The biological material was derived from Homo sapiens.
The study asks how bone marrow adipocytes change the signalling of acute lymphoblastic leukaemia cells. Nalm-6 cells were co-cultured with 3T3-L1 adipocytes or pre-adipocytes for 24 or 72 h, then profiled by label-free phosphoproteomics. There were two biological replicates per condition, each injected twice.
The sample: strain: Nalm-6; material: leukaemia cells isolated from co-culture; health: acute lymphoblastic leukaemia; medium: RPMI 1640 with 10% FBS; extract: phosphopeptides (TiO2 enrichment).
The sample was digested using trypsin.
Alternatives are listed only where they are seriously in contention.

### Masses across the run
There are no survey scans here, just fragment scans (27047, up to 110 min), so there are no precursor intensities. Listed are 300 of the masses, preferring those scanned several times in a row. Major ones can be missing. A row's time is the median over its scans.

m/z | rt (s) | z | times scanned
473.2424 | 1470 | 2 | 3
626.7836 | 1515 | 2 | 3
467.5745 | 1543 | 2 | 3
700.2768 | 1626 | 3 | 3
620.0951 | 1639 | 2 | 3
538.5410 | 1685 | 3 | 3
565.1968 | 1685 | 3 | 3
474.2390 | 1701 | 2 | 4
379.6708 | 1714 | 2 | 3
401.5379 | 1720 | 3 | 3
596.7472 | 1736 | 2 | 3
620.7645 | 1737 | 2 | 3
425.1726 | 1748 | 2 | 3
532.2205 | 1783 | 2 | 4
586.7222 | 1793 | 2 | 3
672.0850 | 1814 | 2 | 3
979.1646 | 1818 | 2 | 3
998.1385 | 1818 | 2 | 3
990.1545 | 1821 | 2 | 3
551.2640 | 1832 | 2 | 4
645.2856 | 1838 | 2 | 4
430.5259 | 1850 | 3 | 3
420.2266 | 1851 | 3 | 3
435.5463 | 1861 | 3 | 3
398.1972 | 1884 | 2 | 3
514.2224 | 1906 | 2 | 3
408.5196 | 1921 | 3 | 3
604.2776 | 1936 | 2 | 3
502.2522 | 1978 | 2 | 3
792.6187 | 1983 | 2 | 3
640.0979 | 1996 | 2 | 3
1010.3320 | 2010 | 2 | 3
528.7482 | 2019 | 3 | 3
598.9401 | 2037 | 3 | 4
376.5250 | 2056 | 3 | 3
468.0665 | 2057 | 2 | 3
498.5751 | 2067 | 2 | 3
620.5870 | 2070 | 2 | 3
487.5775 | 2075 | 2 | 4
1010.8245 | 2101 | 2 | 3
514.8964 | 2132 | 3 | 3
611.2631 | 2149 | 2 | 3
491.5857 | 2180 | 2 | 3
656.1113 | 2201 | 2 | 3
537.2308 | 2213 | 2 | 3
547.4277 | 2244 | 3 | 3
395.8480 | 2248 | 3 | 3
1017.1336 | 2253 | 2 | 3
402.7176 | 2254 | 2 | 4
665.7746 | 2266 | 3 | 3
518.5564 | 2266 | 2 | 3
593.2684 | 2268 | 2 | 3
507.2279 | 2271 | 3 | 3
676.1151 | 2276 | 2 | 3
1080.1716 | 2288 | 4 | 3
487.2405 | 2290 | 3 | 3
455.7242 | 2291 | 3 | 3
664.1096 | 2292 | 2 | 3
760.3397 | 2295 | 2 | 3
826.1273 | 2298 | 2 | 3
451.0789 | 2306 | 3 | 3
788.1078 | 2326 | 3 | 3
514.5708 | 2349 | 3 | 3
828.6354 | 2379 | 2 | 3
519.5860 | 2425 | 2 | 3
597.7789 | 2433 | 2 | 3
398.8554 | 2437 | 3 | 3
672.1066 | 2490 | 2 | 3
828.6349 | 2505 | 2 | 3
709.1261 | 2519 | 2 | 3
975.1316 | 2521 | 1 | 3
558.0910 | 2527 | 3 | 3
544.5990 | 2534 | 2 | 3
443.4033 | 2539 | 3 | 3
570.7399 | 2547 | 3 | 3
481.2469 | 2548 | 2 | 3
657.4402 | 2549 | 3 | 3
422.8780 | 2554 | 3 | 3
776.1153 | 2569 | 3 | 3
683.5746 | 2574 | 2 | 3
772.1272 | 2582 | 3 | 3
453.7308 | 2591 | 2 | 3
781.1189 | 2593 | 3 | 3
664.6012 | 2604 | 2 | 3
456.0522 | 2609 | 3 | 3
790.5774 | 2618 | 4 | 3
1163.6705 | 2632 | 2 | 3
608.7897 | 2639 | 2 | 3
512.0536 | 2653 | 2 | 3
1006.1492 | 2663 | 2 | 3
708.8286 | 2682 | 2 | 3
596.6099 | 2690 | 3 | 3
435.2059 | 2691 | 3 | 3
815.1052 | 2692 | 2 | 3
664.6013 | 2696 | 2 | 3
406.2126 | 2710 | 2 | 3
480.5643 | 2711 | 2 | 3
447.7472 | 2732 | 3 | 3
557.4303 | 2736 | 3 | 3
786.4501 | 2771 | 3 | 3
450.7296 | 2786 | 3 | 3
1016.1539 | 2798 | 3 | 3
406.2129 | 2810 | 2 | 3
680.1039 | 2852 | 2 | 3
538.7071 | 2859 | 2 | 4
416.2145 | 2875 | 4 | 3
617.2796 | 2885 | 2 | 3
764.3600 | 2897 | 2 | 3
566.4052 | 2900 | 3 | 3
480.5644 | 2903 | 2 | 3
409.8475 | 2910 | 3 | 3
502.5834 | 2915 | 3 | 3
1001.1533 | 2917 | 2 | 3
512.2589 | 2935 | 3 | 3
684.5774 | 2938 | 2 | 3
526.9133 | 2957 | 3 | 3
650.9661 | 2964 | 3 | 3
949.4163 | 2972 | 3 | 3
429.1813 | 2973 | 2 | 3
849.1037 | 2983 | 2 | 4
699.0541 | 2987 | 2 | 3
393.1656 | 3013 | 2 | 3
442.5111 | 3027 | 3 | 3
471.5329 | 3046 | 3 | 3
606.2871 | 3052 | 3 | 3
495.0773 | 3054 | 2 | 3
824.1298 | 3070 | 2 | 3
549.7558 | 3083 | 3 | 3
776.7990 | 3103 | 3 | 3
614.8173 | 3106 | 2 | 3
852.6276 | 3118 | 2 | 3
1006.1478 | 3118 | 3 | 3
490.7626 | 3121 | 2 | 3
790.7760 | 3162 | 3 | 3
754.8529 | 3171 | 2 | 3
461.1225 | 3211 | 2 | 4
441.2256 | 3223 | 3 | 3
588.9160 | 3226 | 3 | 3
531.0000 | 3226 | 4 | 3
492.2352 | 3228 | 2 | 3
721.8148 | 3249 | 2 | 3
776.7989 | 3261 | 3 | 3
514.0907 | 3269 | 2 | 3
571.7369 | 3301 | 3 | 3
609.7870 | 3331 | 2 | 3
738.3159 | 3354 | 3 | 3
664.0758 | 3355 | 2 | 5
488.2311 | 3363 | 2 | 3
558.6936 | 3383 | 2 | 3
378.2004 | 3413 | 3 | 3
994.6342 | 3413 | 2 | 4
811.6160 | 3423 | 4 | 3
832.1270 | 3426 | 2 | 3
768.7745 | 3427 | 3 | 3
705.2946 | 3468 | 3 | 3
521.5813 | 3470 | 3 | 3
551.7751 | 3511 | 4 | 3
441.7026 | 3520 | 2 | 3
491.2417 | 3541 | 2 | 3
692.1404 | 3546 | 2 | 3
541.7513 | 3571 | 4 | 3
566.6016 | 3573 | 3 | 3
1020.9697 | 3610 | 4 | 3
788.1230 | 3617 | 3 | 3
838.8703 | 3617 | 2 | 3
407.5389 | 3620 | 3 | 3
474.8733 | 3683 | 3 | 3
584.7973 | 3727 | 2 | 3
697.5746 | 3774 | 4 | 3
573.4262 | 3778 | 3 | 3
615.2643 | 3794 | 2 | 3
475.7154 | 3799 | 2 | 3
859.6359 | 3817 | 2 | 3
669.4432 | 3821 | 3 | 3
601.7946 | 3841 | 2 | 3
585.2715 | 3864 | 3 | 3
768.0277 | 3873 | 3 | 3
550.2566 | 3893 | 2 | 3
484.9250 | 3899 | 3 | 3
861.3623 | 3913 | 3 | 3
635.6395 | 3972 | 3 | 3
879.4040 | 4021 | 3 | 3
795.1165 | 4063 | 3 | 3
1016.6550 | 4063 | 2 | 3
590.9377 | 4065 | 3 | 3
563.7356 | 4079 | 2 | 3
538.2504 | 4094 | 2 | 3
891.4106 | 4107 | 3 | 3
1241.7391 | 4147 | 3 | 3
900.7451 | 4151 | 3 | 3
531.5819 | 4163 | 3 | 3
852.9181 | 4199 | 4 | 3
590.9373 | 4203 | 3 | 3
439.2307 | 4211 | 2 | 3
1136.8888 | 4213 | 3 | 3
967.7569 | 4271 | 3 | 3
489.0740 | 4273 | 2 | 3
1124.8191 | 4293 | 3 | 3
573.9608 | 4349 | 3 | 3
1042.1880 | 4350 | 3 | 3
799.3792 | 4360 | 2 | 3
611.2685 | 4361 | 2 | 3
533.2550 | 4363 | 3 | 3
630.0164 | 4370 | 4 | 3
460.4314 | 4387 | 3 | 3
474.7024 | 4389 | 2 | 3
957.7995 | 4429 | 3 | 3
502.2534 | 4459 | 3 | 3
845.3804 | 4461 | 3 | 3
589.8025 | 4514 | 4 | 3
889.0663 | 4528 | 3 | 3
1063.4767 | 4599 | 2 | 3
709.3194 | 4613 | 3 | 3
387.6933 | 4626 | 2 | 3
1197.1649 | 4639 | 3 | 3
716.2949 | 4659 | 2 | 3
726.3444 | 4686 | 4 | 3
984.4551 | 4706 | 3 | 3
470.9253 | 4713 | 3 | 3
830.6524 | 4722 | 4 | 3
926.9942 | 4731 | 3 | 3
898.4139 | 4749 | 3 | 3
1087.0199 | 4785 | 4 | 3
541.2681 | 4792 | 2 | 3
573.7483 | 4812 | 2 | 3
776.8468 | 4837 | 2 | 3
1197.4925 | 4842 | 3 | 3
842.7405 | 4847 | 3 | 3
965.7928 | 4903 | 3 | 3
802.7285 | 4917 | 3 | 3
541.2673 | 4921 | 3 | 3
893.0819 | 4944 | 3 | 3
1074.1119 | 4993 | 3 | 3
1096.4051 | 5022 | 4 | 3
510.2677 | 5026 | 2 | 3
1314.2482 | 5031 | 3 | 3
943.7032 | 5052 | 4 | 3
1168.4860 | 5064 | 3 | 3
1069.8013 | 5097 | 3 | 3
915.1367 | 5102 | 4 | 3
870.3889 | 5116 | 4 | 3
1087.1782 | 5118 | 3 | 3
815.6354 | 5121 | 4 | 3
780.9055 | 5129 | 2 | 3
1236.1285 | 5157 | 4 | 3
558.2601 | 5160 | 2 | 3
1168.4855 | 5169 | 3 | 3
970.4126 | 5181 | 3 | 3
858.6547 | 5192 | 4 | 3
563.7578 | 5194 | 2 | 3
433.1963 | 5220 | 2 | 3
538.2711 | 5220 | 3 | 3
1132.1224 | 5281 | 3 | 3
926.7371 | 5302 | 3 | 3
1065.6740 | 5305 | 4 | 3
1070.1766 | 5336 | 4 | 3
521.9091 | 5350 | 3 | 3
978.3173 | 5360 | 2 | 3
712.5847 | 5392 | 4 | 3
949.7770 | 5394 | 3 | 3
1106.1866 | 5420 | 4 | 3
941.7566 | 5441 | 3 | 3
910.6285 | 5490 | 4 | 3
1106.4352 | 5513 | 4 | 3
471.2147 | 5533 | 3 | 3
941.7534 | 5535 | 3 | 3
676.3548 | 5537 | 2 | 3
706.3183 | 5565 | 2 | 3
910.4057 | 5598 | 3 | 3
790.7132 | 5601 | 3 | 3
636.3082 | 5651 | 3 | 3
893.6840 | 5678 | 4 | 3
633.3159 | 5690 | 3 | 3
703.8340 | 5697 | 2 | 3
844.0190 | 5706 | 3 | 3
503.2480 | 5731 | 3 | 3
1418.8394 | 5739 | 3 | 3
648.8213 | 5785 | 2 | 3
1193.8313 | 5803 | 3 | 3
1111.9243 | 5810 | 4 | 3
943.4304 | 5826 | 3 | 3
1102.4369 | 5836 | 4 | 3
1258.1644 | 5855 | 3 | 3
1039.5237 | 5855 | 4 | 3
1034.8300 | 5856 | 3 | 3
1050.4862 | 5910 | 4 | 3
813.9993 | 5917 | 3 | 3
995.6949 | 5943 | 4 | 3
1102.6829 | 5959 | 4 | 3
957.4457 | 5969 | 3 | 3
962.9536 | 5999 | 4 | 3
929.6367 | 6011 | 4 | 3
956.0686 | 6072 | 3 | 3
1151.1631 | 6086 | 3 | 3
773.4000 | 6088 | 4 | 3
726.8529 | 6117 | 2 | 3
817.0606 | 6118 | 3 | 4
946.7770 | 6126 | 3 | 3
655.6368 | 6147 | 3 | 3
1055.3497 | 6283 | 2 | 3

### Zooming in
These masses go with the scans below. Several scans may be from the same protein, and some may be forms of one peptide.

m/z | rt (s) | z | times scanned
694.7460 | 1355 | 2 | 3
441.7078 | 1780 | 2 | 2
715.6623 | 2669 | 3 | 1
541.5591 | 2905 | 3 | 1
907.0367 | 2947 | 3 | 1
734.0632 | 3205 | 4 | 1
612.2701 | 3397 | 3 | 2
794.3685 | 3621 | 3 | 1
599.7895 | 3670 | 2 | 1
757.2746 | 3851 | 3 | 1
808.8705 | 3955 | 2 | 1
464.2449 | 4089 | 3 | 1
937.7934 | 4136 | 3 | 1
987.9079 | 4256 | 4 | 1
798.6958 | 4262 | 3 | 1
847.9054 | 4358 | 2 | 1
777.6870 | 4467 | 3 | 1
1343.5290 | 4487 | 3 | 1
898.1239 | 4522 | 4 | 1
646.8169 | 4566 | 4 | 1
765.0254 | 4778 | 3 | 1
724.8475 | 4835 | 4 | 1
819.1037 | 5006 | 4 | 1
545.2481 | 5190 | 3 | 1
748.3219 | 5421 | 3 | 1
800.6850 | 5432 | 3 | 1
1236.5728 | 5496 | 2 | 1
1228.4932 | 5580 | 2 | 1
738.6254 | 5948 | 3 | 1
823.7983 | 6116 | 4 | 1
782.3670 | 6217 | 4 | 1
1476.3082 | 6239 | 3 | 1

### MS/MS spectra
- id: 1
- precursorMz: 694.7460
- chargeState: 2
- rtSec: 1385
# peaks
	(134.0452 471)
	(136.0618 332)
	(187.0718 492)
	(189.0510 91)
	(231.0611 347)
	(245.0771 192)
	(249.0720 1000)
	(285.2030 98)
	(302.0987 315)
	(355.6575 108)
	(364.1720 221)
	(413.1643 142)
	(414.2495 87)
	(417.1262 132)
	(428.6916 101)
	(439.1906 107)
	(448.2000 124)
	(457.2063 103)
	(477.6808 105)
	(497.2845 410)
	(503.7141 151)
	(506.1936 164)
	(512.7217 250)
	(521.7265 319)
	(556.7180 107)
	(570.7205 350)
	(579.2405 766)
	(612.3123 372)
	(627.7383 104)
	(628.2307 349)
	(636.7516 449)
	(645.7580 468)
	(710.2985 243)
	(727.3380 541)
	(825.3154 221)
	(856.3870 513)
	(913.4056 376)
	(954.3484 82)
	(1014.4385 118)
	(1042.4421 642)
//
Peaks accounted for: {"134.0452": "y1 +D", "249.0720": "y2 +D", "285.2030": "b2 +KR", "414.2495": "b3 +E", "710.2985": "b5 +T[+79.9663]D", "825.3154": "b6 +D", "413.1643": "b6 2+", "954.3484": "b7 +E", "477.6808": "b7 2+", "506.1936": "b8 2+ +G", "570.7205": "b9 2+ +E", "628.2307": "b10 2+ +D", "231.0611": "y2-H2O", "417.1262": "y4-H2O", "497.2845": "b4-H3PO4", "612.3123": "b5-H3PO4", "727.3380": "b6-H3PO4", "364.1720": "b6-H3PO4 2+", "856.3870": "b7-H3PO4", "428.6916": "b7-H3PO4 2+", "913.4056": "b8-H3PO4", "457.2063": "b8-H3PO4 2+", "1042.4421": "b9-H3PO4", "521.7265": "b9-H3PO4 2+", "579.2405": "b10-H3PO4 2+", "645.7580": "parent-H3PO4 2+", "187.0718": "internal EG", "245.0771": "internal DE", "302.0987": "internal DEG"}
Proposed sequence: KRET[+79.9663]DDEGEDD
Assignment confidence: 0.99

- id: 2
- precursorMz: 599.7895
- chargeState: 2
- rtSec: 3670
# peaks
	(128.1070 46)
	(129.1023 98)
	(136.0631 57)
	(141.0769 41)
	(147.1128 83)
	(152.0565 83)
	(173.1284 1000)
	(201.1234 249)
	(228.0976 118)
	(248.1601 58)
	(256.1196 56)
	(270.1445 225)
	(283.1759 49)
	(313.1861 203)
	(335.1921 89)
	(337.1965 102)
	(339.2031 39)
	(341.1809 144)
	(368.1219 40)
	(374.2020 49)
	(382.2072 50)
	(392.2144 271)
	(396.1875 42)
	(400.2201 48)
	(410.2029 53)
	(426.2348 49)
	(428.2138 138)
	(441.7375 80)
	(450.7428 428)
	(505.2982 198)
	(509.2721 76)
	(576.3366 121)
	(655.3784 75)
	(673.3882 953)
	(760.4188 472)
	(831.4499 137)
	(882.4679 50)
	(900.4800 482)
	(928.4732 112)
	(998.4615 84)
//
Peaks accounted for: {"147.1128": "y1 +K", "248.1601": "y2 +T", "335.1921": "y3 +S", "392.2144": "y4 +G", "505.2982": "y5 +L", "576.3366": "y6 +A", "673.3882": "y7 +P", "337.1965": "y7 2+", "760.4188": "y8 +S", "831.4499": "y9 +A", "998.4615": "y10 +S[+79.9663]", "201.1234": "b2 +SL", "368.1219": "b3 +S[+79.9663]", "129.1023": "y1-H2O", "374.2020": "y4-H2O", "655.3784": "y7-H2O", "900.4800": "y10-H3PO4", "450.7428": "y10-H3PO4 2+", "270.1445": "b3-H3PO4", "341.1809": "b4-H3PO4", "428.2138": "b5-H3PO4", "173.1284": "a2", "339.2031": "internal PALG", "426.2348": "internal PALGS"}
Proposed sequence: SLS[+79.9663]ASPALGSTK
Assignment confidence: 0.99

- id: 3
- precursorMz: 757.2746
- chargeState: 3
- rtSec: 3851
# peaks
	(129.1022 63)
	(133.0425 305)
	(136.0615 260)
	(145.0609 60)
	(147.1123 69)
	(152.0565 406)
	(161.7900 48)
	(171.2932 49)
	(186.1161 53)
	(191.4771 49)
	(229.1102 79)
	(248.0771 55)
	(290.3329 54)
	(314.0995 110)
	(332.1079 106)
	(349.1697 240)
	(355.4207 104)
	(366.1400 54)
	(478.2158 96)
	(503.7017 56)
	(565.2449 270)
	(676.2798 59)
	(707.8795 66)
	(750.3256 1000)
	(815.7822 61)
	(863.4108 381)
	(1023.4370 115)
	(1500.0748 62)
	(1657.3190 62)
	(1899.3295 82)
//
Peaks accounted for: {"147.1123": "y1 +K", "349.1697": "y3 +SD", "478.2158": "y4 +E", "565.2449": "y5 +S", "750.3256": "y7 +GQ", "863.4108": "y8 +L", "1023.4370": "y9 +C[+57.0215]", "332.1079": "b3 +DSE", "129.1022": "y1-H2O", "676.2798": "y6-NH3", "314.0995": "b3-H2O", "145.0609": "internal SG", "133.0425": "Imm-C(cam)"}
Proposed sequence: DSELS[+79.9663]DTDSGC[+57.0215]C[+57.0215]LGQSESDK
Assignment confidence: 0.35
Lower-ranked matches: DSELSDTDS[+79.9663]GC[+57.0215]C[+57.0215]LGQSESDK, 0.30; DSELSDT[+79.9663]DSGC[+57.0215]C[+57.0215]LGQSESDK, 0.15
These differ only in where the modification sits.

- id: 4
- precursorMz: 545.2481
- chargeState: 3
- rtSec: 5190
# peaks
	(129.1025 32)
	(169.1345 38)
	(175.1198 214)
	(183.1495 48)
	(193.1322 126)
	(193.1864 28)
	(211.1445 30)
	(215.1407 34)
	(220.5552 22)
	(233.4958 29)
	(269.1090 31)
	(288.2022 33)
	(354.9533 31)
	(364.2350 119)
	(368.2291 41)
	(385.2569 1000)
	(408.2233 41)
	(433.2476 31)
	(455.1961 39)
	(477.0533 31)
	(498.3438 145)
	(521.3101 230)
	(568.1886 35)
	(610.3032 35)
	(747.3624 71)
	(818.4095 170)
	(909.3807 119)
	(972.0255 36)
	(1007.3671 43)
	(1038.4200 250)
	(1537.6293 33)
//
Peaks accounted for: {"175.1198": "y1 +R", "288.2022": "y2 +I", "385.2569": "y3 +P", "193.1322": "y3 2+", "498.3438": "y4 +I", "364.2350": "b3 +LLH", "610.3032": "b5 +MD", "1007.3671": "b8 +S[+79.9663]DD", "368.2291": "y3-NH3", "909.3807": "b8-H3PO4", "455.1961": "b8-H3PO4 2+", "1038.4200": "b9-H3PO4", "183.1495": "internal IP-CO", "211.1445": "internal IP", "269.1090": "internal HM"}
Proposed sequence: LLHMDS[+79.9663]DDEIPIR
Assignment confidence: 0.99

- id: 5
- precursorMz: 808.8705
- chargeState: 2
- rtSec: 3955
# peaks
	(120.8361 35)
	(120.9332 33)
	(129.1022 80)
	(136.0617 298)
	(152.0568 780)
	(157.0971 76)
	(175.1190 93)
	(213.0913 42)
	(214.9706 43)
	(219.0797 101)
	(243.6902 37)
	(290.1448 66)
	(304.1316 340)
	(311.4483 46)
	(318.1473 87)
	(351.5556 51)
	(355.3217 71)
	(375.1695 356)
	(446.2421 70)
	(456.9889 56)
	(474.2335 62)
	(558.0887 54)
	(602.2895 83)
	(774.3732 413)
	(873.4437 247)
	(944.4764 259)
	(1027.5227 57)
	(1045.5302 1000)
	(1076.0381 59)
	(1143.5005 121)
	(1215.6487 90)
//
Peaks accounted for: {"175.1190": "y1 +R", "290.1448": "y2 +D", "1143.5005": "y11", "157.0971": "b2 +GV", "304.1316": "b3 +M[+15.9949]", "375.1695": "b4 +A", "474.2335": "b5 +V", "602.2895": "y6-H3PO4", "774.3732": "y8-H3PO4", "873.4437": "y9-H3PO4", "944.4764": "y10-H3PO4", "1045.5302": "y11-H3PO4", "1215.6487": "y13-H3PO4", "129.1022": "a2", "446.2421": "a5", "219.0797": "internal M[+15.9949]A", "318.1473": "internal VM[+15.9949]A"}
Proposed sequence: GVM[+15.9949]AVTAVTATAAS[+79.9663]DR
Assignment confidence: 0.65
Lower-ranked matches: GVM[+15.9949]AVTAVTAT[+79.9663]AASDR, 0.30; GVM[+15.9949]AVTAVT[+79.9663]ATAASDR, 0.05
These differ only in where the modification sits.

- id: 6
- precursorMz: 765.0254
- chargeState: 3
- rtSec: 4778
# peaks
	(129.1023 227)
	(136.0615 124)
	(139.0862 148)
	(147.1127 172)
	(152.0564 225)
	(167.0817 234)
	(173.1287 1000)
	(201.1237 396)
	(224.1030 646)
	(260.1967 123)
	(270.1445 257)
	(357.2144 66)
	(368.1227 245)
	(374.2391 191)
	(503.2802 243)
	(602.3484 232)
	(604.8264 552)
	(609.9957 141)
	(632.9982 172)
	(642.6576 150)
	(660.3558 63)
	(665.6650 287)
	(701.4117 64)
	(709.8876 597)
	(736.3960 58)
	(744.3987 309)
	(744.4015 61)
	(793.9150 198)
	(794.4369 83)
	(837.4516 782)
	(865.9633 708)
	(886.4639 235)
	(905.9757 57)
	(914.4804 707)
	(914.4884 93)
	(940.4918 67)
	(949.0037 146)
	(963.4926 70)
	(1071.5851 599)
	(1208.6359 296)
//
Peaks accounted for: {"147.1127": "y1 +K", "260.1967": "y2 +L", "374.2391": "y3 +N", "503.2802": "y4 +E", "602.3484": "y5 +V", "701.4117": "y6 +V", "1071.5851": "y10", "1208.6359": "y11 +H", "604.8264": "y11 2+", "709.8876": "y13 2+ +PI", "963.4926": "y18 2+", "642.6576": "y18 3+", "201.1237": "b2 +TV", "368.1227": "b3 +S[+79.9663]", "129.1023": "y1-H2O", "357.2144": "y3-NH3", "744.4015": "y14-H3PO4 2+", "837.4516": "y16-H3PO4 2+", "865.9633": "y17-H3PO4 2+", "914.4884": "y18-H3PO4 2+", "270.1445": "b3-H3PO4", "173.1287": "a2"}
Proposed sequence: TVS[+79.9663]PGSVS[+79.9663]PIHGQGQVVENLK
Assignment confidence: 0.95

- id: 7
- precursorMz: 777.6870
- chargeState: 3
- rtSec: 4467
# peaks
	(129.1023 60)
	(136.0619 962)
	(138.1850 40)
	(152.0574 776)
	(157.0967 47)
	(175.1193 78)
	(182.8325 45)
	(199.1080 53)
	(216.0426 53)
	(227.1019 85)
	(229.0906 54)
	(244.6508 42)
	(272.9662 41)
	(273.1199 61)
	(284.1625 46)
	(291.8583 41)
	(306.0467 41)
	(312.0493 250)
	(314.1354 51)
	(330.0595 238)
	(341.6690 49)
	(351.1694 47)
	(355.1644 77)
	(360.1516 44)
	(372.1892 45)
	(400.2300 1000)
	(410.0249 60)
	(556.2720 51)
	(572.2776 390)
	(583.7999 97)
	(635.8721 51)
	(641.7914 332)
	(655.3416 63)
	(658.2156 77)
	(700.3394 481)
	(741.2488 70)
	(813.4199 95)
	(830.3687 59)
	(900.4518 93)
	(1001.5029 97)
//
Peaks accounted for: {"175.1193": "y1 +R", "400.2300": "y3 +PQ", "572.2776": "y5 +GD", "700.3394": "y6 +Q", "813.4199": "y7 +I", "900.4518": "y8 +S", "1001.5029": "y9 +T", "273.1199": "b3 +SGQ", "360.1516": "b4 +S", "341.6690": "y6-H2O 2+", "556.2720": "b6-H2O", "655.3416": "b7-H2O", "314.1354": "internal PES", "658.2156": "internal PESTY[+79.9663]", "216.0426": "Imm-Y(ph)"}
Proposed sequence: SGQSLTVPESTY[+79.9663]TSIQGDPQR
Assignment confidence: 0.30
Lower-ranked matches: SGQSLT[+79.9663]VPESTYTSIQGDPQR, 0.25; SGQSLTVPES[+79.9663]TYTSIQGDPQR, 0.15; SGQSLTVPEST[+79.9663]YTSIQGDPQR, 0.15
These differ only in where the modification sits.

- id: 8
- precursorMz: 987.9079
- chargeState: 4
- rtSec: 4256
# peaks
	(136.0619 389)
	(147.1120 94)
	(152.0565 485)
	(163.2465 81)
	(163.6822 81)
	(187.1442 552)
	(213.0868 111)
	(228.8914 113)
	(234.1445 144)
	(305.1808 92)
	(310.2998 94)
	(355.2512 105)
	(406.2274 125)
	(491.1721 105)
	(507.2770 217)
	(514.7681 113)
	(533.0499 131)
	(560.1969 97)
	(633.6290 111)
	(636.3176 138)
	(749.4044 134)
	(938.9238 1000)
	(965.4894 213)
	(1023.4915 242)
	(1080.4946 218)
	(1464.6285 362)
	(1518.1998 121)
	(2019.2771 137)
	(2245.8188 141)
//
Peaks accounted for: {"147.1120": "y1 +K", "234.1445": "y2 +S", "305.1808": "y3 +A", "406.2274": "y4 +T", "507.2770": "y5 +T", "636.3176": "y6 +E", "749.4044": "y7 +L", "965.4894": "y9 +TD", "1080.4946": "y10 +D", "1023.4915": "b9", "1464.6285": "y14-H3PO4", "187.1442": "a2", "213.0868": "internal PD", "491.1721": "internal PDYD"}
Proposed sequence: TINNQHSVESQDNDQPDYDSVAS[+79.9663]DEDTDLETTASK
Assignment confidence: 0.80

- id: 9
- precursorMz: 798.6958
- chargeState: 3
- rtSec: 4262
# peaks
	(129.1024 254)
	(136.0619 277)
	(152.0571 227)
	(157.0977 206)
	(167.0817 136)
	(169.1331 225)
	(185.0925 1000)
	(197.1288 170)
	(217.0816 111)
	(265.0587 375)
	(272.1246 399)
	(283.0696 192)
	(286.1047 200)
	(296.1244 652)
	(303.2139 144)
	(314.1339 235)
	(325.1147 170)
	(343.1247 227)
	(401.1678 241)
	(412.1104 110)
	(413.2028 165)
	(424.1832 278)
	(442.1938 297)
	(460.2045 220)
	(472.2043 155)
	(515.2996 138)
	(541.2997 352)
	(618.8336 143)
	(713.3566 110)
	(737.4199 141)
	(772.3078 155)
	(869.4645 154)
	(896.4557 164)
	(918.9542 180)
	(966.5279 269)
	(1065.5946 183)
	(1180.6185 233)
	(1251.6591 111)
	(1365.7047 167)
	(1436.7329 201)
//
Peaks accounted for: {"283.0696": "y2 +S[+79.9663]P", "412.1104": "y3 +E", "157.0977": "b2 +VG", "272.1246": "b3 +D", "460.2045": "b5 +ST", "185.0925": "y2-H3PO4", "265.0587": "y2-H2O", "314.1339": "y3-H3PO4", "401.1678": "y4-H3PO4", "472.2043": "y5-H3PO4", "772.3078": "y8-H3PO4", "918.9542": "y19-H3PO4 2+", "442.1938": "b5-H2O", "129.1024": "a2", "169.1331": "internal PV-CO", "197.1288": "internal PV", "217.0816": "internal SE", "413.2028": "internal PVSE", "541.2997": "internal PVSEK"}
Proposed sequence: VGDSTPVSEKPVSAAVDANASES[+79.9663]P
Assignment confidence: 0.90

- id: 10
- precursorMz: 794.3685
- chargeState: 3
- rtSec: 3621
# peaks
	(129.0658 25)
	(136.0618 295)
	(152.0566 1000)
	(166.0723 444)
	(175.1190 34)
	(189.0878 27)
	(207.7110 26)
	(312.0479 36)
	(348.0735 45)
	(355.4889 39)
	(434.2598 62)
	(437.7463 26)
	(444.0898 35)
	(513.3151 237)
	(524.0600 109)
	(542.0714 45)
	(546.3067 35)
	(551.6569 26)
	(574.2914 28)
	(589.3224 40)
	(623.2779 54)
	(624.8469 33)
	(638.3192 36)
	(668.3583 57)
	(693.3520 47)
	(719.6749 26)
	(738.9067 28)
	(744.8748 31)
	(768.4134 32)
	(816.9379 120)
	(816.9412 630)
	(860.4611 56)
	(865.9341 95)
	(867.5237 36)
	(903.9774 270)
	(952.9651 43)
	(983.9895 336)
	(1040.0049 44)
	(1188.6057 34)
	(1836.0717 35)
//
Peaks accounted for: {"175.1190": "y1 +R", "513.3151": "y4 +PQI", "867.5237": "y7 +PTR", "434.2598": "y7 2+", "1188.6057": "y10 +PGS[+79.9663]", "638.3192": "y11 2+ +S", "865.9341": "y16 2+", "952.9651": "y18 2+ +SS", "189.0878": "b2 +TS", "589.3224": "y11-H3PO4 2+", "624.8469": "y12-H3PO4 2+", "668.3583": "y13-H3PO4 2+", "768.4134": "y15-H3PO4 2+", "816.9412": "y16-H3PO4 2+", "860.4611": "y17-H3PO4 2+", "903.9774": "y18-H3PO4 2+", "983.9895": "y19-H3PO4 2+"}
Proposed sequence: TSQC[+57.0215]SSPSLSASPGS[+79.9663]PTRPQIR
Assignment confidence: 0.60
Lower-ranked matches: TSQC[+57.0215]SSPSLSAS[+79.9663]PGSPTRPQIR, 0.40
These differ only in where the modification sits.

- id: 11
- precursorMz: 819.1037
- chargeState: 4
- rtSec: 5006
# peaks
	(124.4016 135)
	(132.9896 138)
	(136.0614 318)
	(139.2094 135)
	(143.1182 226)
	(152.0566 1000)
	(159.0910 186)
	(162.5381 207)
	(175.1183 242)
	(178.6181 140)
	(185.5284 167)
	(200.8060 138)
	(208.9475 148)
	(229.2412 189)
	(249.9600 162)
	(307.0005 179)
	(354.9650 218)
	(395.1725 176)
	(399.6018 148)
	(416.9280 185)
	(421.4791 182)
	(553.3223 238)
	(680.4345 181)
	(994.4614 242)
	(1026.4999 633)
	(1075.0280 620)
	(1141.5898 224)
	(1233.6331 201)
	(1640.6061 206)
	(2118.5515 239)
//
Peaks accounted for: none
Proposed sequence: no reliable match

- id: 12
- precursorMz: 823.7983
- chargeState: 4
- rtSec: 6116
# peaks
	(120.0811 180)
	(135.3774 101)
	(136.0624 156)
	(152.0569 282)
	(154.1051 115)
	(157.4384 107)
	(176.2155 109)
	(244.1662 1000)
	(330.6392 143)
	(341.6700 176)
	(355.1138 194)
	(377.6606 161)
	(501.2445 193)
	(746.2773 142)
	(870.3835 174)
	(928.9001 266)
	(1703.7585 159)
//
Peaks accounted for: {"244.1662": "y2 +PK", "870.3835": "y14 2+", "501.2445": "b4", "120.0811": "Imm-F"}
Proposed sequence: HSIYS[+79.9663]S[+79.9663]DEDDEDFEMC[+57.0215]DHDYDGLLPK
Assignment confidence: 0.25
Lower-ranked matches: HSIYSS[+79.9663]DEDDEDFEMC[+57.0215]DHDY[+79.9663]DGLLPK, 0.10; HSIYS[+79.9663]SDEDDEDFEMC[+57.0215]DHDY[+79.9663]DGLLPK, 0.05
These differ only in where the modification sits.

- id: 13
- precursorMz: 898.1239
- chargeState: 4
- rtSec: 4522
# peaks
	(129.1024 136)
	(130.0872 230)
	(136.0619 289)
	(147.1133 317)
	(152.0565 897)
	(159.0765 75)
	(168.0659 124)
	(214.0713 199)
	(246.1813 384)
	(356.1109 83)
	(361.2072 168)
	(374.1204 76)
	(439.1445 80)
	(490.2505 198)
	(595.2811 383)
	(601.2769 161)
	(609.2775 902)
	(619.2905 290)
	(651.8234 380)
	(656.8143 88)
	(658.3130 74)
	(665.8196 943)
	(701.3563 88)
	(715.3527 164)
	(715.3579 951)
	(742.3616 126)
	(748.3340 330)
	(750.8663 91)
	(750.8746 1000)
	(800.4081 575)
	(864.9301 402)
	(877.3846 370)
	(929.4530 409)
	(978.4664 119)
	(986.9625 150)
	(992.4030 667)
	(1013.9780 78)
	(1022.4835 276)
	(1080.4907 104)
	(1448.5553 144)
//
Peaks accounted for: none
Proposed sequence: unidentified

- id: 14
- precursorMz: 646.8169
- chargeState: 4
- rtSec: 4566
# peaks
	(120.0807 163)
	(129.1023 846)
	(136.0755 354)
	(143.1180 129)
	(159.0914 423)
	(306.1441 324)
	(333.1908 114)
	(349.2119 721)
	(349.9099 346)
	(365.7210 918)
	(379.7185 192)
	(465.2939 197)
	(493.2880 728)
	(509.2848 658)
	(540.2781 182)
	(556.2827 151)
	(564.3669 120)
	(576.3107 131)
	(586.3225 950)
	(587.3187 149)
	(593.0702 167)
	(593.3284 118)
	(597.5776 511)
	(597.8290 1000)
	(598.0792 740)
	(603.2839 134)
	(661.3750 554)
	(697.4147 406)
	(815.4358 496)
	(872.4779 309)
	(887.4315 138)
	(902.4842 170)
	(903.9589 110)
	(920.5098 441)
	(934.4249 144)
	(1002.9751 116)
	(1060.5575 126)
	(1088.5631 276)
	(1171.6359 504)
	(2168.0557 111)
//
Peaks accounted for: none
Proposed sequence: no confident match

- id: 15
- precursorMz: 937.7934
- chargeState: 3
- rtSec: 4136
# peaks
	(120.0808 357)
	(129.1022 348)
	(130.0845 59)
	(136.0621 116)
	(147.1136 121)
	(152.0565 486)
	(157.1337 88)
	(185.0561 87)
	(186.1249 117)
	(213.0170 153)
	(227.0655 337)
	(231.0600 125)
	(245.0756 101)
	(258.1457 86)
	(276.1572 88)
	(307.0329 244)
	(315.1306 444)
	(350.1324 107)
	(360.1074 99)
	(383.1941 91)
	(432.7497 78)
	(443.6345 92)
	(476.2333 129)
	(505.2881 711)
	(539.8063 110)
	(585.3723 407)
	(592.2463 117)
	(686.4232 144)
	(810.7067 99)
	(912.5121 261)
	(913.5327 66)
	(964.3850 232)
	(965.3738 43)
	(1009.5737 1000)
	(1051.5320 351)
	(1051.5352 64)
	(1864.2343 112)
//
Peaks accounted for: none
Proposed sequence: no reliable match

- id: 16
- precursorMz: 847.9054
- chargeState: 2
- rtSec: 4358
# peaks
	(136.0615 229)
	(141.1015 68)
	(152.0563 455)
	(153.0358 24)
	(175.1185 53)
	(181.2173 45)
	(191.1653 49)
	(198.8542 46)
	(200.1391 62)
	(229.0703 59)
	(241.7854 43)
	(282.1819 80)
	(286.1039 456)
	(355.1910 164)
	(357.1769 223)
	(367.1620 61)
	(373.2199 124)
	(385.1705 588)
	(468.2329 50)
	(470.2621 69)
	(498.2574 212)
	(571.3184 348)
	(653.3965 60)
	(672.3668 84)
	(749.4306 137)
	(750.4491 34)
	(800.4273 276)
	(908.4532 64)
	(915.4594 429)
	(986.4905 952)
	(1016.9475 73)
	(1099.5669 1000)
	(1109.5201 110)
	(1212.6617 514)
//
Peaks accounted for: {"175.1185": "y1 +R", "373.2199": "y3 +PT", "571.3184": "y5 +PT", "672.3668": "y6 +T", "800.4273": "y7 +Q", "915.4594": "y8 +D", "986.4905": "y9 +A", "1099.5669": "y10 +I", "1212.6617": "y11 +I", "286.1039": "b3-H3PO4", "385.1705": "b4-H3PO4", "498.2574": "b5-H3PO4"}
Proposed sequence: TDS[+79.9663]VIIADQTPTPTR
Assignment confidence: 0.55
Lower-ranked matches: T[+79.9663]DSVIIADQTPTPTR, 0.45
These differ only in where the modification sits.

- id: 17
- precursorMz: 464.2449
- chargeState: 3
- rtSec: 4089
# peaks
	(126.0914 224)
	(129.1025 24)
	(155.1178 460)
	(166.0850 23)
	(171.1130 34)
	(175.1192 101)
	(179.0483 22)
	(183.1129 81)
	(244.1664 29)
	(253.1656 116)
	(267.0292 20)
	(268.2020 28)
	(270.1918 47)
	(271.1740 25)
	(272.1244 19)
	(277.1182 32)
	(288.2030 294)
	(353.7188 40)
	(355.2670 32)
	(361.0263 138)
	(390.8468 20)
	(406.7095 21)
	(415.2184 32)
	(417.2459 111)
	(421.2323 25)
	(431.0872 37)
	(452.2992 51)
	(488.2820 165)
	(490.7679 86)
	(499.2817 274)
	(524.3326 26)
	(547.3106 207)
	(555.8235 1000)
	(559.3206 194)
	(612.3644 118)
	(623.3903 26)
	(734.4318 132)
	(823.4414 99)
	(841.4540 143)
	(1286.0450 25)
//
Peaks accounted for: {"175.1192": "y1 +R", "288.2030": "y2 +L", "417.2459": "y3 +E", "488.2820": "y4 +A", "559.3206": "y5 +A", "841.4540": "y8 +PGQ", "421.2323": "y8 2+", "499.2817": "y9 2+ +R", "555.8235": "y10 2+ +L", "612.3644": "y11 2+ +L", "270.1918": "y2-H2O", "271.1740": "y2-NH3", "823.4414": "y8-H2O", "490.7679": "y9-NH3 2+", "547.3106": "y10-NH3 2+", "183.1129": "b2-H3PO4", "452.2992": "b4-H3PO4", "734.4318": "b7-H3PO4", "272.1244": "internal AAE"}
Proposed sequence: S[+79.9663]LLRPGQAAELR
Assignment confidence: 0.99

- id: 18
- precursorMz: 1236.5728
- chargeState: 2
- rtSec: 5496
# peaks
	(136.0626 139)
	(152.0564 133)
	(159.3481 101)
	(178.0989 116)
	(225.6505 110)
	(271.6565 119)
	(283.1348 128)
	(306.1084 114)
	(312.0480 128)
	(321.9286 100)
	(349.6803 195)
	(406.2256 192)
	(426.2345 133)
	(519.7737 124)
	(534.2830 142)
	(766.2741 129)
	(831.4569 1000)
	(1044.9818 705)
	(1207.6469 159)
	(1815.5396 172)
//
Peaks accounted for: {"406.2256": "y4", "534.2830": "y5 +Q", "831.4569": "y8 +PSL", "1207.6469": "y11 +TQF", "1044.9818": "y18 2+", "426.2345": "internal PSLQ"}
Proposed sequence: TPQGPPEIY[+79.9663]SDTQFPSLQSTAK
Assignment confidence: 0.35
Lower-ranked matches: TPQGPPEIYS[+79.9663]DTQFPSLQSTAK, 0.20
These differ only in where the modification sits.

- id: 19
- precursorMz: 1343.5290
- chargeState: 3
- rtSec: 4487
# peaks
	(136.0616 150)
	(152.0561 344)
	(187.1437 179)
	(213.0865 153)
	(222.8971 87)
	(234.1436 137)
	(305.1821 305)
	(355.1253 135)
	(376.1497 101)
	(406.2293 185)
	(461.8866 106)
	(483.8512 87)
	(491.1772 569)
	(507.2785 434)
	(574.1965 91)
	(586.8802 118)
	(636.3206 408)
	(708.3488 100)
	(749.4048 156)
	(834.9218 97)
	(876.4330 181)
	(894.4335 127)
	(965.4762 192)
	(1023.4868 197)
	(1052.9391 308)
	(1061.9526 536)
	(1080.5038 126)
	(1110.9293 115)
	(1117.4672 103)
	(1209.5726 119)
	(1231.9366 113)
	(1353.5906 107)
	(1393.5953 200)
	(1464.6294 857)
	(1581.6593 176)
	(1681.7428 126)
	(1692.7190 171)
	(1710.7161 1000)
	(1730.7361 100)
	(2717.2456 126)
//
Peaks accounted for: {"234.1436": "y2 +SK", "305.1821": "y3 +A", "406.2293": "y4 +T", "507.2785": "y5 +T", "636.3206": "y6 +E", "749.4048": "y7 +L", "965.4762": "y9 +TD", "1080.5038": "y10 +D", "708.3488": "b6", "894.4335": "b8 +SV", "1023.4868": "b9 +E", "1353.5906": "b12 +SQD", "1710.7161": "b15 +NDQ", "1393.5953": "y13-H3PO4", "1464.6294": "y14-H3PO4", "1110.9293": "y20-H3PO4 2+", "876.4330": "b8-H2O", "1692.7190": "b15-H2O", "187.1437": "a2", "213.0865": "internal PD", "376.1497": "internal PDY", "491.1772": "internal PDYD"}
Proposed sequence: TINNQHSVESQDNDQPDYDS[+79.9663]VAS[+79.9663]DEDTDLETTASK
Assignment confidence: 0.45
Lower-ranked matches: TINNQHSVESQDNDQPDY[+79.9663]DSVAS[+79.9663]DEDTDLETTASK, 0.40
These differ only in where the modification sits.

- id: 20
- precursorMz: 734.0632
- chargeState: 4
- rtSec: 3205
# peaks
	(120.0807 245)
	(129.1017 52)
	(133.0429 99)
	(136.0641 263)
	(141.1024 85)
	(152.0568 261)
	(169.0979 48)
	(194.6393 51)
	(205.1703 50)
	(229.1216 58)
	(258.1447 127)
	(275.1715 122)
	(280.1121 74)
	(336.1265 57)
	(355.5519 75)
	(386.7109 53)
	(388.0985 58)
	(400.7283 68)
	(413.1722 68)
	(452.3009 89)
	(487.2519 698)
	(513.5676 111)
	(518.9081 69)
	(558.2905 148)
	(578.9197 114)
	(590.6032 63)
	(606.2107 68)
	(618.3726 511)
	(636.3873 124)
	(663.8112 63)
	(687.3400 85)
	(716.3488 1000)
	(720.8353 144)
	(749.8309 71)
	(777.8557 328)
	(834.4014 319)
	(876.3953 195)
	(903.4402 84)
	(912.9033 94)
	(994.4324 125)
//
Peaks accounted for: none
Proposed sequence: not identified

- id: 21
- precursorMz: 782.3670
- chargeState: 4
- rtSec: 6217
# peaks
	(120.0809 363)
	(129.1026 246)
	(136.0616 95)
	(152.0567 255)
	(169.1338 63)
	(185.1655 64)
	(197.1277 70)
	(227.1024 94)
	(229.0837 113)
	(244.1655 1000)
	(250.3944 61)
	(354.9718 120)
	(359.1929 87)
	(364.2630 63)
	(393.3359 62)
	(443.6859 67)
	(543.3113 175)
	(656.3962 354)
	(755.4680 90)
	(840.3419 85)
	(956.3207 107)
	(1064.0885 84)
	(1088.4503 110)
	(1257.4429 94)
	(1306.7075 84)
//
Peaks accounted for: {"244.1655": "y2 +PK", "359.1929": "y3 +D", "543.3113": "y5 +AL", "656.3962": "y6 +L", "755.4680": "y7 +V", "1306.7075": "y12", "956.3207": "b8", "1088.4503": "b18 2+", "129.1026": "y1-H2O", "169.1338": "internal PV-CO", "197.1277": "internal PV", "227.1024": "internal PE", "120.0809": "Imm-F"}
Proposed sequence: KLDDDSDS[+79.9663]PSFFEEKPEEPVVLALDPK
Assignment confidence: 0.65
Lower-ranked matches: KLDDDS[+79.9663]DSPSFFEEKPEEPVVLALDPK, 0.20
These differ only in where the modification sits.

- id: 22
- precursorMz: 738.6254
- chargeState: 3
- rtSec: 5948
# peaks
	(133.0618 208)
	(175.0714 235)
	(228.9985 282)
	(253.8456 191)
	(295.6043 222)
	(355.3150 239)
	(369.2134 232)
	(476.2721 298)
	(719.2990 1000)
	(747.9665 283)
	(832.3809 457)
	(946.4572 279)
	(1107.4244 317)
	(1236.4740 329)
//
Peaks accounted for: {"476.2721": "y4", "719.2990": "y5 +Y[+79.9663]", "832.3809": "y6 +L", "1236.4740": "y9 +EDC[+57.0215]", "1107.4244": "b10", "175.0714": "a2"}
Proposed sequence: DSSSQENMVEDC[+57.0215]LY[+79.9663]ETVK
Assignment confidence: 0.90

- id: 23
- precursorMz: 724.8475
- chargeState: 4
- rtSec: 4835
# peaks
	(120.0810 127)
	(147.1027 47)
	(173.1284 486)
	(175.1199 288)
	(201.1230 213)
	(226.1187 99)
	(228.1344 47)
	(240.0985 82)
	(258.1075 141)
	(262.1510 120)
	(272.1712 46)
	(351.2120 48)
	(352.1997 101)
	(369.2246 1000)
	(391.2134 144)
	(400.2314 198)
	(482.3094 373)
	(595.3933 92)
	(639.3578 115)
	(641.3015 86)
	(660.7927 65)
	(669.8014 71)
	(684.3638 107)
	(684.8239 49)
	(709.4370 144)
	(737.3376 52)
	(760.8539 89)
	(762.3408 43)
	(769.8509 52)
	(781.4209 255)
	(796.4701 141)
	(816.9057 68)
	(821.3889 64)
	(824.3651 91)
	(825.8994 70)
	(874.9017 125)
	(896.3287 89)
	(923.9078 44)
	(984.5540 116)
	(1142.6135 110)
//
Peaks accounted for: {"175.1199": "y1 +R", "272.1712": "y2 +P", "369.2246": "y3 +P", "482.3094": "y4 +I", "595.3933": "y5 +I", "709.4370": "y6 +N", "796.4701": "y7 +S", "984.5540": "y9 +ST", "1142.6135": "y11 +SA", "201.1230": "b2 +TV", "351.2120": "y3-H2O", "352.1997": "y3-NH3", "173.1284": "a2", "228.1344": "internal NI"}
Proposed sequence: TVSS[+79.9663]PPTS[+79.9663]PRPGSAATVSASTSNIIPPR isolated at M+1
Assignment confidence: 0.25
Lower-ranked matches: TVSS[+79.9663]PPTSPRPGS[+79.9663]AATVSASTSNIIPPR isolated at M+1, 0.10; TVSS[+79.9663]PPTSPRPGSAAT[+79.9663]VSASTSNIIPPR isolated at M+1, 0.10; TVS[+79.9663]S[+79.9663]PPTSPRPGSAATVSASTSNIIPPR isolated at M+1, 0.10
These differ only in where the modification sits.

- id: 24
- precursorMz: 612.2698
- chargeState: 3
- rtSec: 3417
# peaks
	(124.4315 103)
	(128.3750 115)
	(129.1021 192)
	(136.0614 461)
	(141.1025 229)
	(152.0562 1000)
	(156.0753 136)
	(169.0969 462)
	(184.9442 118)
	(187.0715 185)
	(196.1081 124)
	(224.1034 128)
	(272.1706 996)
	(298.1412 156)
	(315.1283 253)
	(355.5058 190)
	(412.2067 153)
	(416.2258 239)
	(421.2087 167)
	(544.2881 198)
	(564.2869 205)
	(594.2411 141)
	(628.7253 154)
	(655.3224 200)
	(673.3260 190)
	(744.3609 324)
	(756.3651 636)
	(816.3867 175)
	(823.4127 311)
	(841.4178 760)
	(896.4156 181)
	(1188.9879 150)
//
Peaks accounted for: {"272.1706": "y2 +PR", "416.2258": "y4 +GS", "544.2881": "y5 +Q", "673.3260": "y6 +E", "744.3609": "y7 +A", "841.4178": "y8 +P", "421.2087": "y8 2+", "187.0715": "b2 +GE", "315.1283": "b3 +Q", "655.3224": "y6-H2O", "823.4127": "y8-H2O", "412.2067": "y8-H2O 2+", "896.4156": "b9-H3PO4", "141.1025": "internal PA-CO", "169.0969": "internal PA", "298.1412": "internal PAE"}
Proposed sequence: GEQVS[+79.9663]QN[+0.9840]GLPAEQGSPR
Assignment confidence: 0.85

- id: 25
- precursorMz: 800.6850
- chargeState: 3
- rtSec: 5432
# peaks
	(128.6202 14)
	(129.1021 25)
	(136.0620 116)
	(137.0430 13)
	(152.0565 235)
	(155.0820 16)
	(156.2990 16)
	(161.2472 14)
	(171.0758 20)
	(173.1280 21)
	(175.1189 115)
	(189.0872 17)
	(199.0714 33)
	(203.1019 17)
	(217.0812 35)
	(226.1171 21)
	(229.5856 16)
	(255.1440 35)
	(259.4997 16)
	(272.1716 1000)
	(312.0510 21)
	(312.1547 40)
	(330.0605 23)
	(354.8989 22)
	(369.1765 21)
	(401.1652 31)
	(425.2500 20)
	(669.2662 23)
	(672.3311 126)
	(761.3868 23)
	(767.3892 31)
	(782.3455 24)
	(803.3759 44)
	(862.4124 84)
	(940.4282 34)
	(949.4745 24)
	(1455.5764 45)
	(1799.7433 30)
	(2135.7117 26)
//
Peaks accounted for: {"175.1189": "y1 +R", "272.1716": "y2 +P", "672.3311": "y6", "803.3759": "y7 +M", "940.4282": "y8 +H", "217.0812": "b2 +ES", "255.1440": "y2-NH3", "199.0714": "b2-H2O", "312.1547": "b3-H2O", "369.1765": "b4-H2O", "189.0872": "a2", "401.1652": "internal PSTD"}
Proposed sequence: ESLGGTETEY[+79.9663]SLLHMPSTDPR
Assignment confidence: 0.30
Lower-ranked matches: ESLGGTETEYS[+79.9663]LLHMPSTDPR, 0.25; ESLGGT[+79.9663]ETEYSLLHMPSTDPR, 0.15; ESLGGTET[+79.9663]EYSLLHMPSTDPR, 0.10
These differ only in where the modification sits.

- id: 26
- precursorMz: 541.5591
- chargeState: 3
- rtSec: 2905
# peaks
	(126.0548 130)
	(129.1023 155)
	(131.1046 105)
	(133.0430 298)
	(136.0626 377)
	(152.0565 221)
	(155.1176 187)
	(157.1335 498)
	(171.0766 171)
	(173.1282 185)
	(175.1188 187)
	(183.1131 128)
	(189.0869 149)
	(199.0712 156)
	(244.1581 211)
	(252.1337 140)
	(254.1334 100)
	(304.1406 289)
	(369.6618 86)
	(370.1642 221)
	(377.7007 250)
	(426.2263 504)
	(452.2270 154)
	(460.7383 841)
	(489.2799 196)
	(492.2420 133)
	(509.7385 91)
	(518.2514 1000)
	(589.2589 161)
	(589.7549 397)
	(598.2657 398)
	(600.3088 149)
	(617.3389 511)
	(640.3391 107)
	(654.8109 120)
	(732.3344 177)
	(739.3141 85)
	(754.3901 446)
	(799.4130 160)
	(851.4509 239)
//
Peaks accounted for: {"175.1188": "y1 +R", "489.2799": "y4 +NLS", "617.3389": "y5 +Q", "754.3901": "y6 +H", "377.7007": "y6 2+", "851.4509": "y7 +P", "426.2263": "y7 2+", "600.3088": "y5-NH3", "460.7383": "y8-H3PO4 2+", "518.2514": "y9-H3PO4 2+", "598.2657": "y10-H3PO4 2+", "654.8109": "y11-H3PO4 2+", "199.0712": "b2-H2O", "189.0869": "a2", "133.0430": "Imm-C(cam)"}
Proposed sequence: ESLC[+57.0215]DS[+79.9663]PHQNLSR
Assignment confidence: 0.99

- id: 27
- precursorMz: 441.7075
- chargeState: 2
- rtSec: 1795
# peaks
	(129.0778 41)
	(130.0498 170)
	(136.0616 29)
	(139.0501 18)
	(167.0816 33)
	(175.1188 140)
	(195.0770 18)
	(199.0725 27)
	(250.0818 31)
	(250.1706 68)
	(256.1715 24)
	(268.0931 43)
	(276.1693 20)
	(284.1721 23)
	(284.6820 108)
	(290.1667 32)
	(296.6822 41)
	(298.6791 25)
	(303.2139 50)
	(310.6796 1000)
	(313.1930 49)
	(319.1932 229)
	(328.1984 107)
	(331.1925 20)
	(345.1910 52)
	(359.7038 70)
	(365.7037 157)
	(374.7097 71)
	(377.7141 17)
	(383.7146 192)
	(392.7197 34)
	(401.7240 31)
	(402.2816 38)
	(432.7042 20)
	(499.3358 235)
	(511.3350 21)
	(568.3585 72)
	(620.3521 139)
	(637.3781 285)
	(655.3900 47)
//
Peaks accounted for: {"175.1188": "y1 +R", "303.2139": "y2 +K", "402.2816": "y3 +V", "499.3358": "y4 +P", "250.1706": "y4 2+", "130.0498": "b1 +[+42.0106]-S", "568.3585": "y5-H3PO4", "284.6820": "y5-H3PO4 2+", "655.3900": "y6-H3PO4", "328.1984": "y6-H3PO4 2+", "199.0725": "b2-H2O", "392.7197": "parent-H3PO4 2+", "432.7042": "parent-H2O 2+"}
Proposed sequence: [+42.0106]-SSS[+79.9663]PVKR
Assignment confidence: 0.99

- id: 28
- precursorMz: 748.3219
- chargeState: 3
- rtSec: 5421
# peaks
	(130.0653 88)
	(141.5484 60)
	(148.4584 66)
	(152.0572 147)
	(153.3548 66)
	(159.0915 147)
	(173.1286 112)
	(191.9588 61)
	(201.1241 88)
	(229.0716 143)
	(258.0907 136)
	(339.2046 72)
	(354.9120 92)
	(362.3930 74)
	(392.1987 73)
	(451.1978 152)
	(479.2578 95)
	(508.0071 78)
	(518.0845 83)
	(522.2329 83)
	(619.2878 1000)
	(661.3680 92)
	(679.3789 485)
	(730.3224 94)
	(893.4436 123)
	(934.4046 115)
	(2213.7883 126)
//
Peaks accounted for: {"451.1978": "y4", "522.2329": "y5 +A", "619.2878": "y6 +P", "934.4046": "y8 +WE", "201.1241": "b2 +SL", "730.3224": "y7-H2O", "679.3789": "b7-H3PO4", "173.1286": "a2", "258.0907": "internal PC[+57.0215]", "339.2046": "internal PLQ", "159.0915": "Imm-W"}
Proposed sequence: SLAS[+79.9663]PLQPC[+57.0215]SSTWEPASC[+57.0215]GK
Assignment confidence: 0.75

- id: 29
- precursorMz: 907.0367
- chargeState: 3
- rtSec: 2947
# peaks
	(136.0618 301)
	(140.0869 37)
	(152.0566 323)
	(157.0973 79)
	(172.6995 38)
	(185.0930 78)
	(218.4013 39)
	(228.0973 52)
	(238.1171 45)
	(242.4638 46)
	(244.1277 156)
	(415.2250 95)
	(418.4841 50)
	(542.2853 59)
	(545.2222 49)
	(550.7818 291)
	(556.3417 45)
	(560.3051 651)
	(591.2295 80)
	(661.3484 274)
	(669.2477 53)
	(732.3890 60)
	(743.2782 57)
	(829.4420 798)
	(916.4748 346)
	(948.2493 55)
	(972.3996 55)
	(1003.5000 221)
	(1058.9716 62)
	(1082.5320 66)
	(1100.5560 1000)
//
Peaks accounted for: {"560.3051": "y6", "661.3484": "y7 +T", "732.3890": "y8 +A", "829.4420": "y9 +P", "415.2250": "y9 2+", "916.4748": "y10 +S", "1003.5000": "y11 +S", "1100.5560": "y12 +P", "550.7818": "y12 2+", "157.0973": "internal PS-CO", "185.0930": "internal PS"}
Proposed sequence: SSSS[+79.9663]ASQSNHSC[+57.0215]TSMPSSPATPASGTK
Assignment confidence: 0.10
Lower-ranked matches: SSSSAS[+79.9663]QSNHSC[+57.0215]TSMPSSPATPASGTK, 0.10; SSS[+79.9663]SASQSNHSC[+57.0215]TSMPSSPATPASGTK, 0.10; SS[+79.9663]SSASQSNHSC[+57.0215]TSMPSSPATPASGTK, 0.10
These differ only in where the modification sits.

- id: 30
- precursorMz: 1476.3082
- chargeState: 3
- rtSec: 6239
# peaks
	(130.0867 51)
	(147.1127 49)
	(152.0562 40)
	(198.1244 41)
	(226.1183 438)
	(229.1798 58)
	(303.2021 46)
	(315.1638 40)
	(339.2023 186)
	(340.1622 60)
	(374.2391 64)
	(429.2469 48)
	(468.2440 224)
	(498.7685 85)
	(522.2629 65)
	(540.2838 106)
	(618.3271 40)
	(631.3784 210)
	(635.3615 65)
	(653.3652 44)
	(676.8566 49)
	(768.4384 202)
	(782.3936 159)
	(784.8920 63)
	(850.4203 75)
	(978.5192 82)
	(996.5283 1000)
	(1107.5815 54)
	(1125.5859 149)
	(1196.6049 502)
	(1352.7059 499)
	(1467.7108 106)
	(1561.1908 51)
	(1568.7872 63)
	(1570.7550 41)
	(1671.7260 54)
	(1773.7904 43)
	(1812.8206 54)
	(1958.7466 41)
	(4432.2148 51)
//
Peaks accounted for: {"147.1127": "y1 +K", "303.2021": "y3 +GV", "374.2391": "y4 +A", "631.3784": "y7 +GSL", "768.4384": "y8 +H", "996.5283": "y10 +PM", "498.7685": "y10 2+", "1125.5859": "y11 +E", "1196.6049": "y12 +A", "1352.7059": "y14 +GV", "676.8566": "y14 2+", "1467.7108": "y15 +D", "1568.7872": "y16 +T", "784.8920": "y16 2+", "850.4203": "y17 2+ +M", "315.1638": "b3 +LSN", "540.2838": "b5 +PQ", "653.3652": "b6 +I", "782.3936": "b7 +E", "130.0867": "y1-NH3", "978.5192": "y10-H2O", "1107.5815": "y11-H2O", "522.2629": "b5-H2O", "635.3615": "b6-H2O", "198.1244": "internal PQ-CO", "226.1183": "internal PQ", "339.2023": "internal PQI", "340.1622": "internal NPQ", "468.2440": "internal PQIE"}
Proposed sequence: LSNPQIEWQNSTIDS[+79.9663]EDGEQFDNMTDGVAEPMHGSLAGVK
Assignment confidence: 0.35
Lower-ranked matches: LSNPQIEWQNS[+79.9663]TIDSEDGEQFDNMTDGVAEPMHGSLAGVK, 0.35; LSNPQIEWQNST[+79.9663]IDSEDGEQFDNMTDGVAEPMHGSLAGVK, 0.20
These differ only in where the modification sits.

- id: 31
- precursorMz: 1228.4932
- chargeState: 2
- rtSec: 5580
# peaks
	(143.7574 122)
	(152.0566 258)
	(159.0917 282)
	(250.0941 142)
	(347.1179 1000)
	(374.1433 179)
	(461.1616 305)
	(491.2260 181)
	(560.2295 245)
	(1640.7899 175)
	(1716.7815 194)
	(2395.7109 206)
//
Peaks accounted for: {"347.1179": "b2 +WC[+57.0215]", "461.1616": "b3 +N", "560.2295": "b4 +V", "491.2260": "y4-H3PO4", "159.0917": "Imm-W"}
Proposed sequence: WC[+57.0215]NVQSTQDEFEELTM[+15.9949]S[+79.9663]QK
Assignment confidence: 0.40
Lower-ranked matches: WC[+57.0215]NVQS[+79.9663]TQDEFEELTM[+15.9949]SQK, 0.10; WC[+57.0215]NVQSTQDEFEELT[+79.9663]M[+15.9949]SQK, 0.05
These differ only in where the modification sits.

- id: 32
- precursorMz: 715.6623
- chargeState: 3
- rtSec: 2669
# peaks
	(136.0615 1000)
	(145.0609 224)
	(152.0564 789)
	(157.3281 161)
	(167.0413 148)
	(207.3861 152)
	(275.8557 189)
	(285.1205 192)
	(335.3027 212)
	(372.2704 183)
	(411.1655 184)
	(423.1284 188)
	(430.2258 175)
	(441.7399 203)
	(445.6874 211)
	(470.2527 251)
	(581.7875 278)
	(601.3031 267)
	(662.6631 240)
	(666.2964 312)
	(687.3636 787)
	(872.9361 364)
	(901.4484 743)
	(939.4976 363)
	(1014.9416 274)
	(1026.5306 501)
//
Peaks accounted for: {"441.7399": "y9 2+", "939.4976": "y10 +G", "470.2527": "y10 2+", "1026.5306": "y11 +S", "687.3636": "y14 2+ +PHI", "145.0609": "b2 +SG", "872.9361": "y19-H3PO4 2+", "901.4484": "y20-H3PO4 2+", "285.1205": "b4-H2O", "423.1284": "internal GST[+79.9663]P"}
Proposed sequence: SGTGSGGST[+79.9663]PHISGPGPGRPSSK
Assignment confidence: 0.50
Lower-ranked matches: SGTGSGGS[+79.9663]TPHISGPGPGRPSSK, 0.25; SGTGS[+79.9663]GGSTPHISGPGPGRPSSK, 0.10
These differ only in where the modification sits.

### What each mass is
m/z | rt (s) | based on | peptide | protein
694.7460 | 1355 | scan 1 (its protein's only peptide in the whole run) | KRET[+79.9663]DDEGEDD | ANP32B (rests on one peptide)
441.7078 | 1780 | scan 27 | [+42.0106]-SSS[+79.9663]PVKR | TALDO1
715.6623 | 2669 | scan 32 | SGTGSGGST[+79.9663]PHISGPGPGRPSSK (site uncertain) | BCL11A
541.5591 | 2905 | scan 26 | ESLC[+57.0215]DS[+79.9663]PHQNLSR | U2SURP
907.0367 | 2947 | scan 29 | SSSS[+79.9663]ASQSNHSC[+57.0215]TSMPSSPATPASGTK (only a guess) | MACF1, if the peptide is right
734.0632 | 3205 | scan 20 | unknown | -
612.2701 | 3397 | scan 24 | GEQVS[+79.9663]QN[+0.9840]GLPAEQGSPR | SPTBN1
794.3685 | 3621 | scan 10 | TSQC[+57.0215]SSPSLSASPGS[+79.9663]PTRPQIR (site uncertain) | ZEB1
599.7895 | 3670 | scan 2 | SLS[+79.9663]ASPALGSTK | NADK
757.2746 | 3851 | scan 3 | DSELS[+79.9663]DTDSGC[+57.0215]C[+57.0215]LGQSESDK (site uncertain) | UHRF1
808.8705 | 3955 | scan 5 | GVM[+15.9949]AVTAVTATAAS[+79.9663]DR (site uncertain) | HDGFL2
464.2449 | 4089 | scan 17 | S[+79.9663]LLRPGQAAELR | DOCK10
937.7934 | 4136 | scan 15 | unknown | -
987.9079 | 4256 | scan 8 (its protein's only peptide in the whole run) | TINNQHSVESQDNDQPDYDSVAS[+79.9663]DEDTDLETTASK (uncertain) | GIT2, if the peptide is right (rests on one peptide)
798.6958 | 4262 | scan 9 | VGDSTPVSEKPVSAAVDANASES[+79.9663]P | GORASP2
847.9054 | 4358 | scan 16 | TDS[+79.9663]VIIADQTPTPTR (site uncertain) | ATF7
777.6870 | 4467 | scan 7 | SGQSLTVPESTY[+79.9663]TSIQGDPQR (site uncertain) | PAG1
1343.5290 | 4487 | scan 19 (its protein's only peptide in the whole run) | TINNQHSVESQDNDQPDYDS[+79.9663]VAS[+79.9663]DEDTDLETTASK (site uncertain) | GIT2 (rests on one peptide)
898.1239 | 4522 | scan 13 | unknown | -
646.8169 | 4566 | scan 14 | unknown | -
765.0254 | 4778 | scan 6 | TVS[+79.9663]PGSVS[+79.9663]PIHGQGQVVENLK | ITSN2
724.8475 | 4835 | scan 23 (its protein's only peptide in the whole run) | TVSS[+79.9663]PPTS[+79.9663]PRPGSAATVSASTSNIIPPR isolated at M+1 (only a guess) | SRP72, if the peptide is right (rests on one peptide)
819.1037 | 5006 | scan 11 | unknown | -
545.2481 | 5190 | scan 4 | LLHMDS[+79.9663]DDEIPIR | CSPP1
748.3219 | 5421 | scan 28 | SLAS[+79.9663]PLQPC[+57.0215]SSTWEPASC[+57.0215]GK (uncertain) | MYB, if the peptide is right
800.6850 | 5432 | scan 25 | ESLGGTETEY[+79.9663]SLLHMPSTDPR (site uncertain) | GCSAM
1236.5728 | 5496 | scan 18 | TPQGPPEIY[+79.9663]SDTQFPSLQSTAK (only a guess) | CDV3, if the peptide is right
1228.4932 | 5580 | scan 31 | WC[+57.0215]NVQSTQDEFEELTM[+15.9949]S[+79.9663]QK (only a guess) | DCK, if the peptide is right
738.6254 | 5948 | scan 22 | DSSSQENMVEDC[+57.0215]LY[+79.9663]ETVK | PAG1
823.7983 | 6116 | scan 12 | HSIYS[+79.9663]S[+79.9663]DEDDEDFEMC[+57.0215]DHDYDGLLPK (only a guess) | MYB, if the peptide is right
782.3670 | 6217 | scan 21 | KLDDDSDS[+79.9663]PSFFEEKPEEPVVLALDPK (site uncertain) | ADNP
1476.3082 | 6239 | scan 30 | LSNPQIEWQNSTIDS[+79.9663]EDGEQFDNMTDGVAEPMHGSLAGVK (site uncertain) | ADNP

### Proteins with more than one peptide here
- Scans 7 and 22: 2 peptides of Phosphoprotein associated with glycosphingolipid-enriched microdomains 1 (PAG1, Q9NWQ8). These scans cover residues 168-185 and 330-350 of its 432 residues.
- Scans 21 and 30: 2 peptides of Activity-dependent neuroprotector homeobox protein (ADNP, Q9H2P0). These scans cover residues 731-757 and 1057-1096 of its 1102 residues.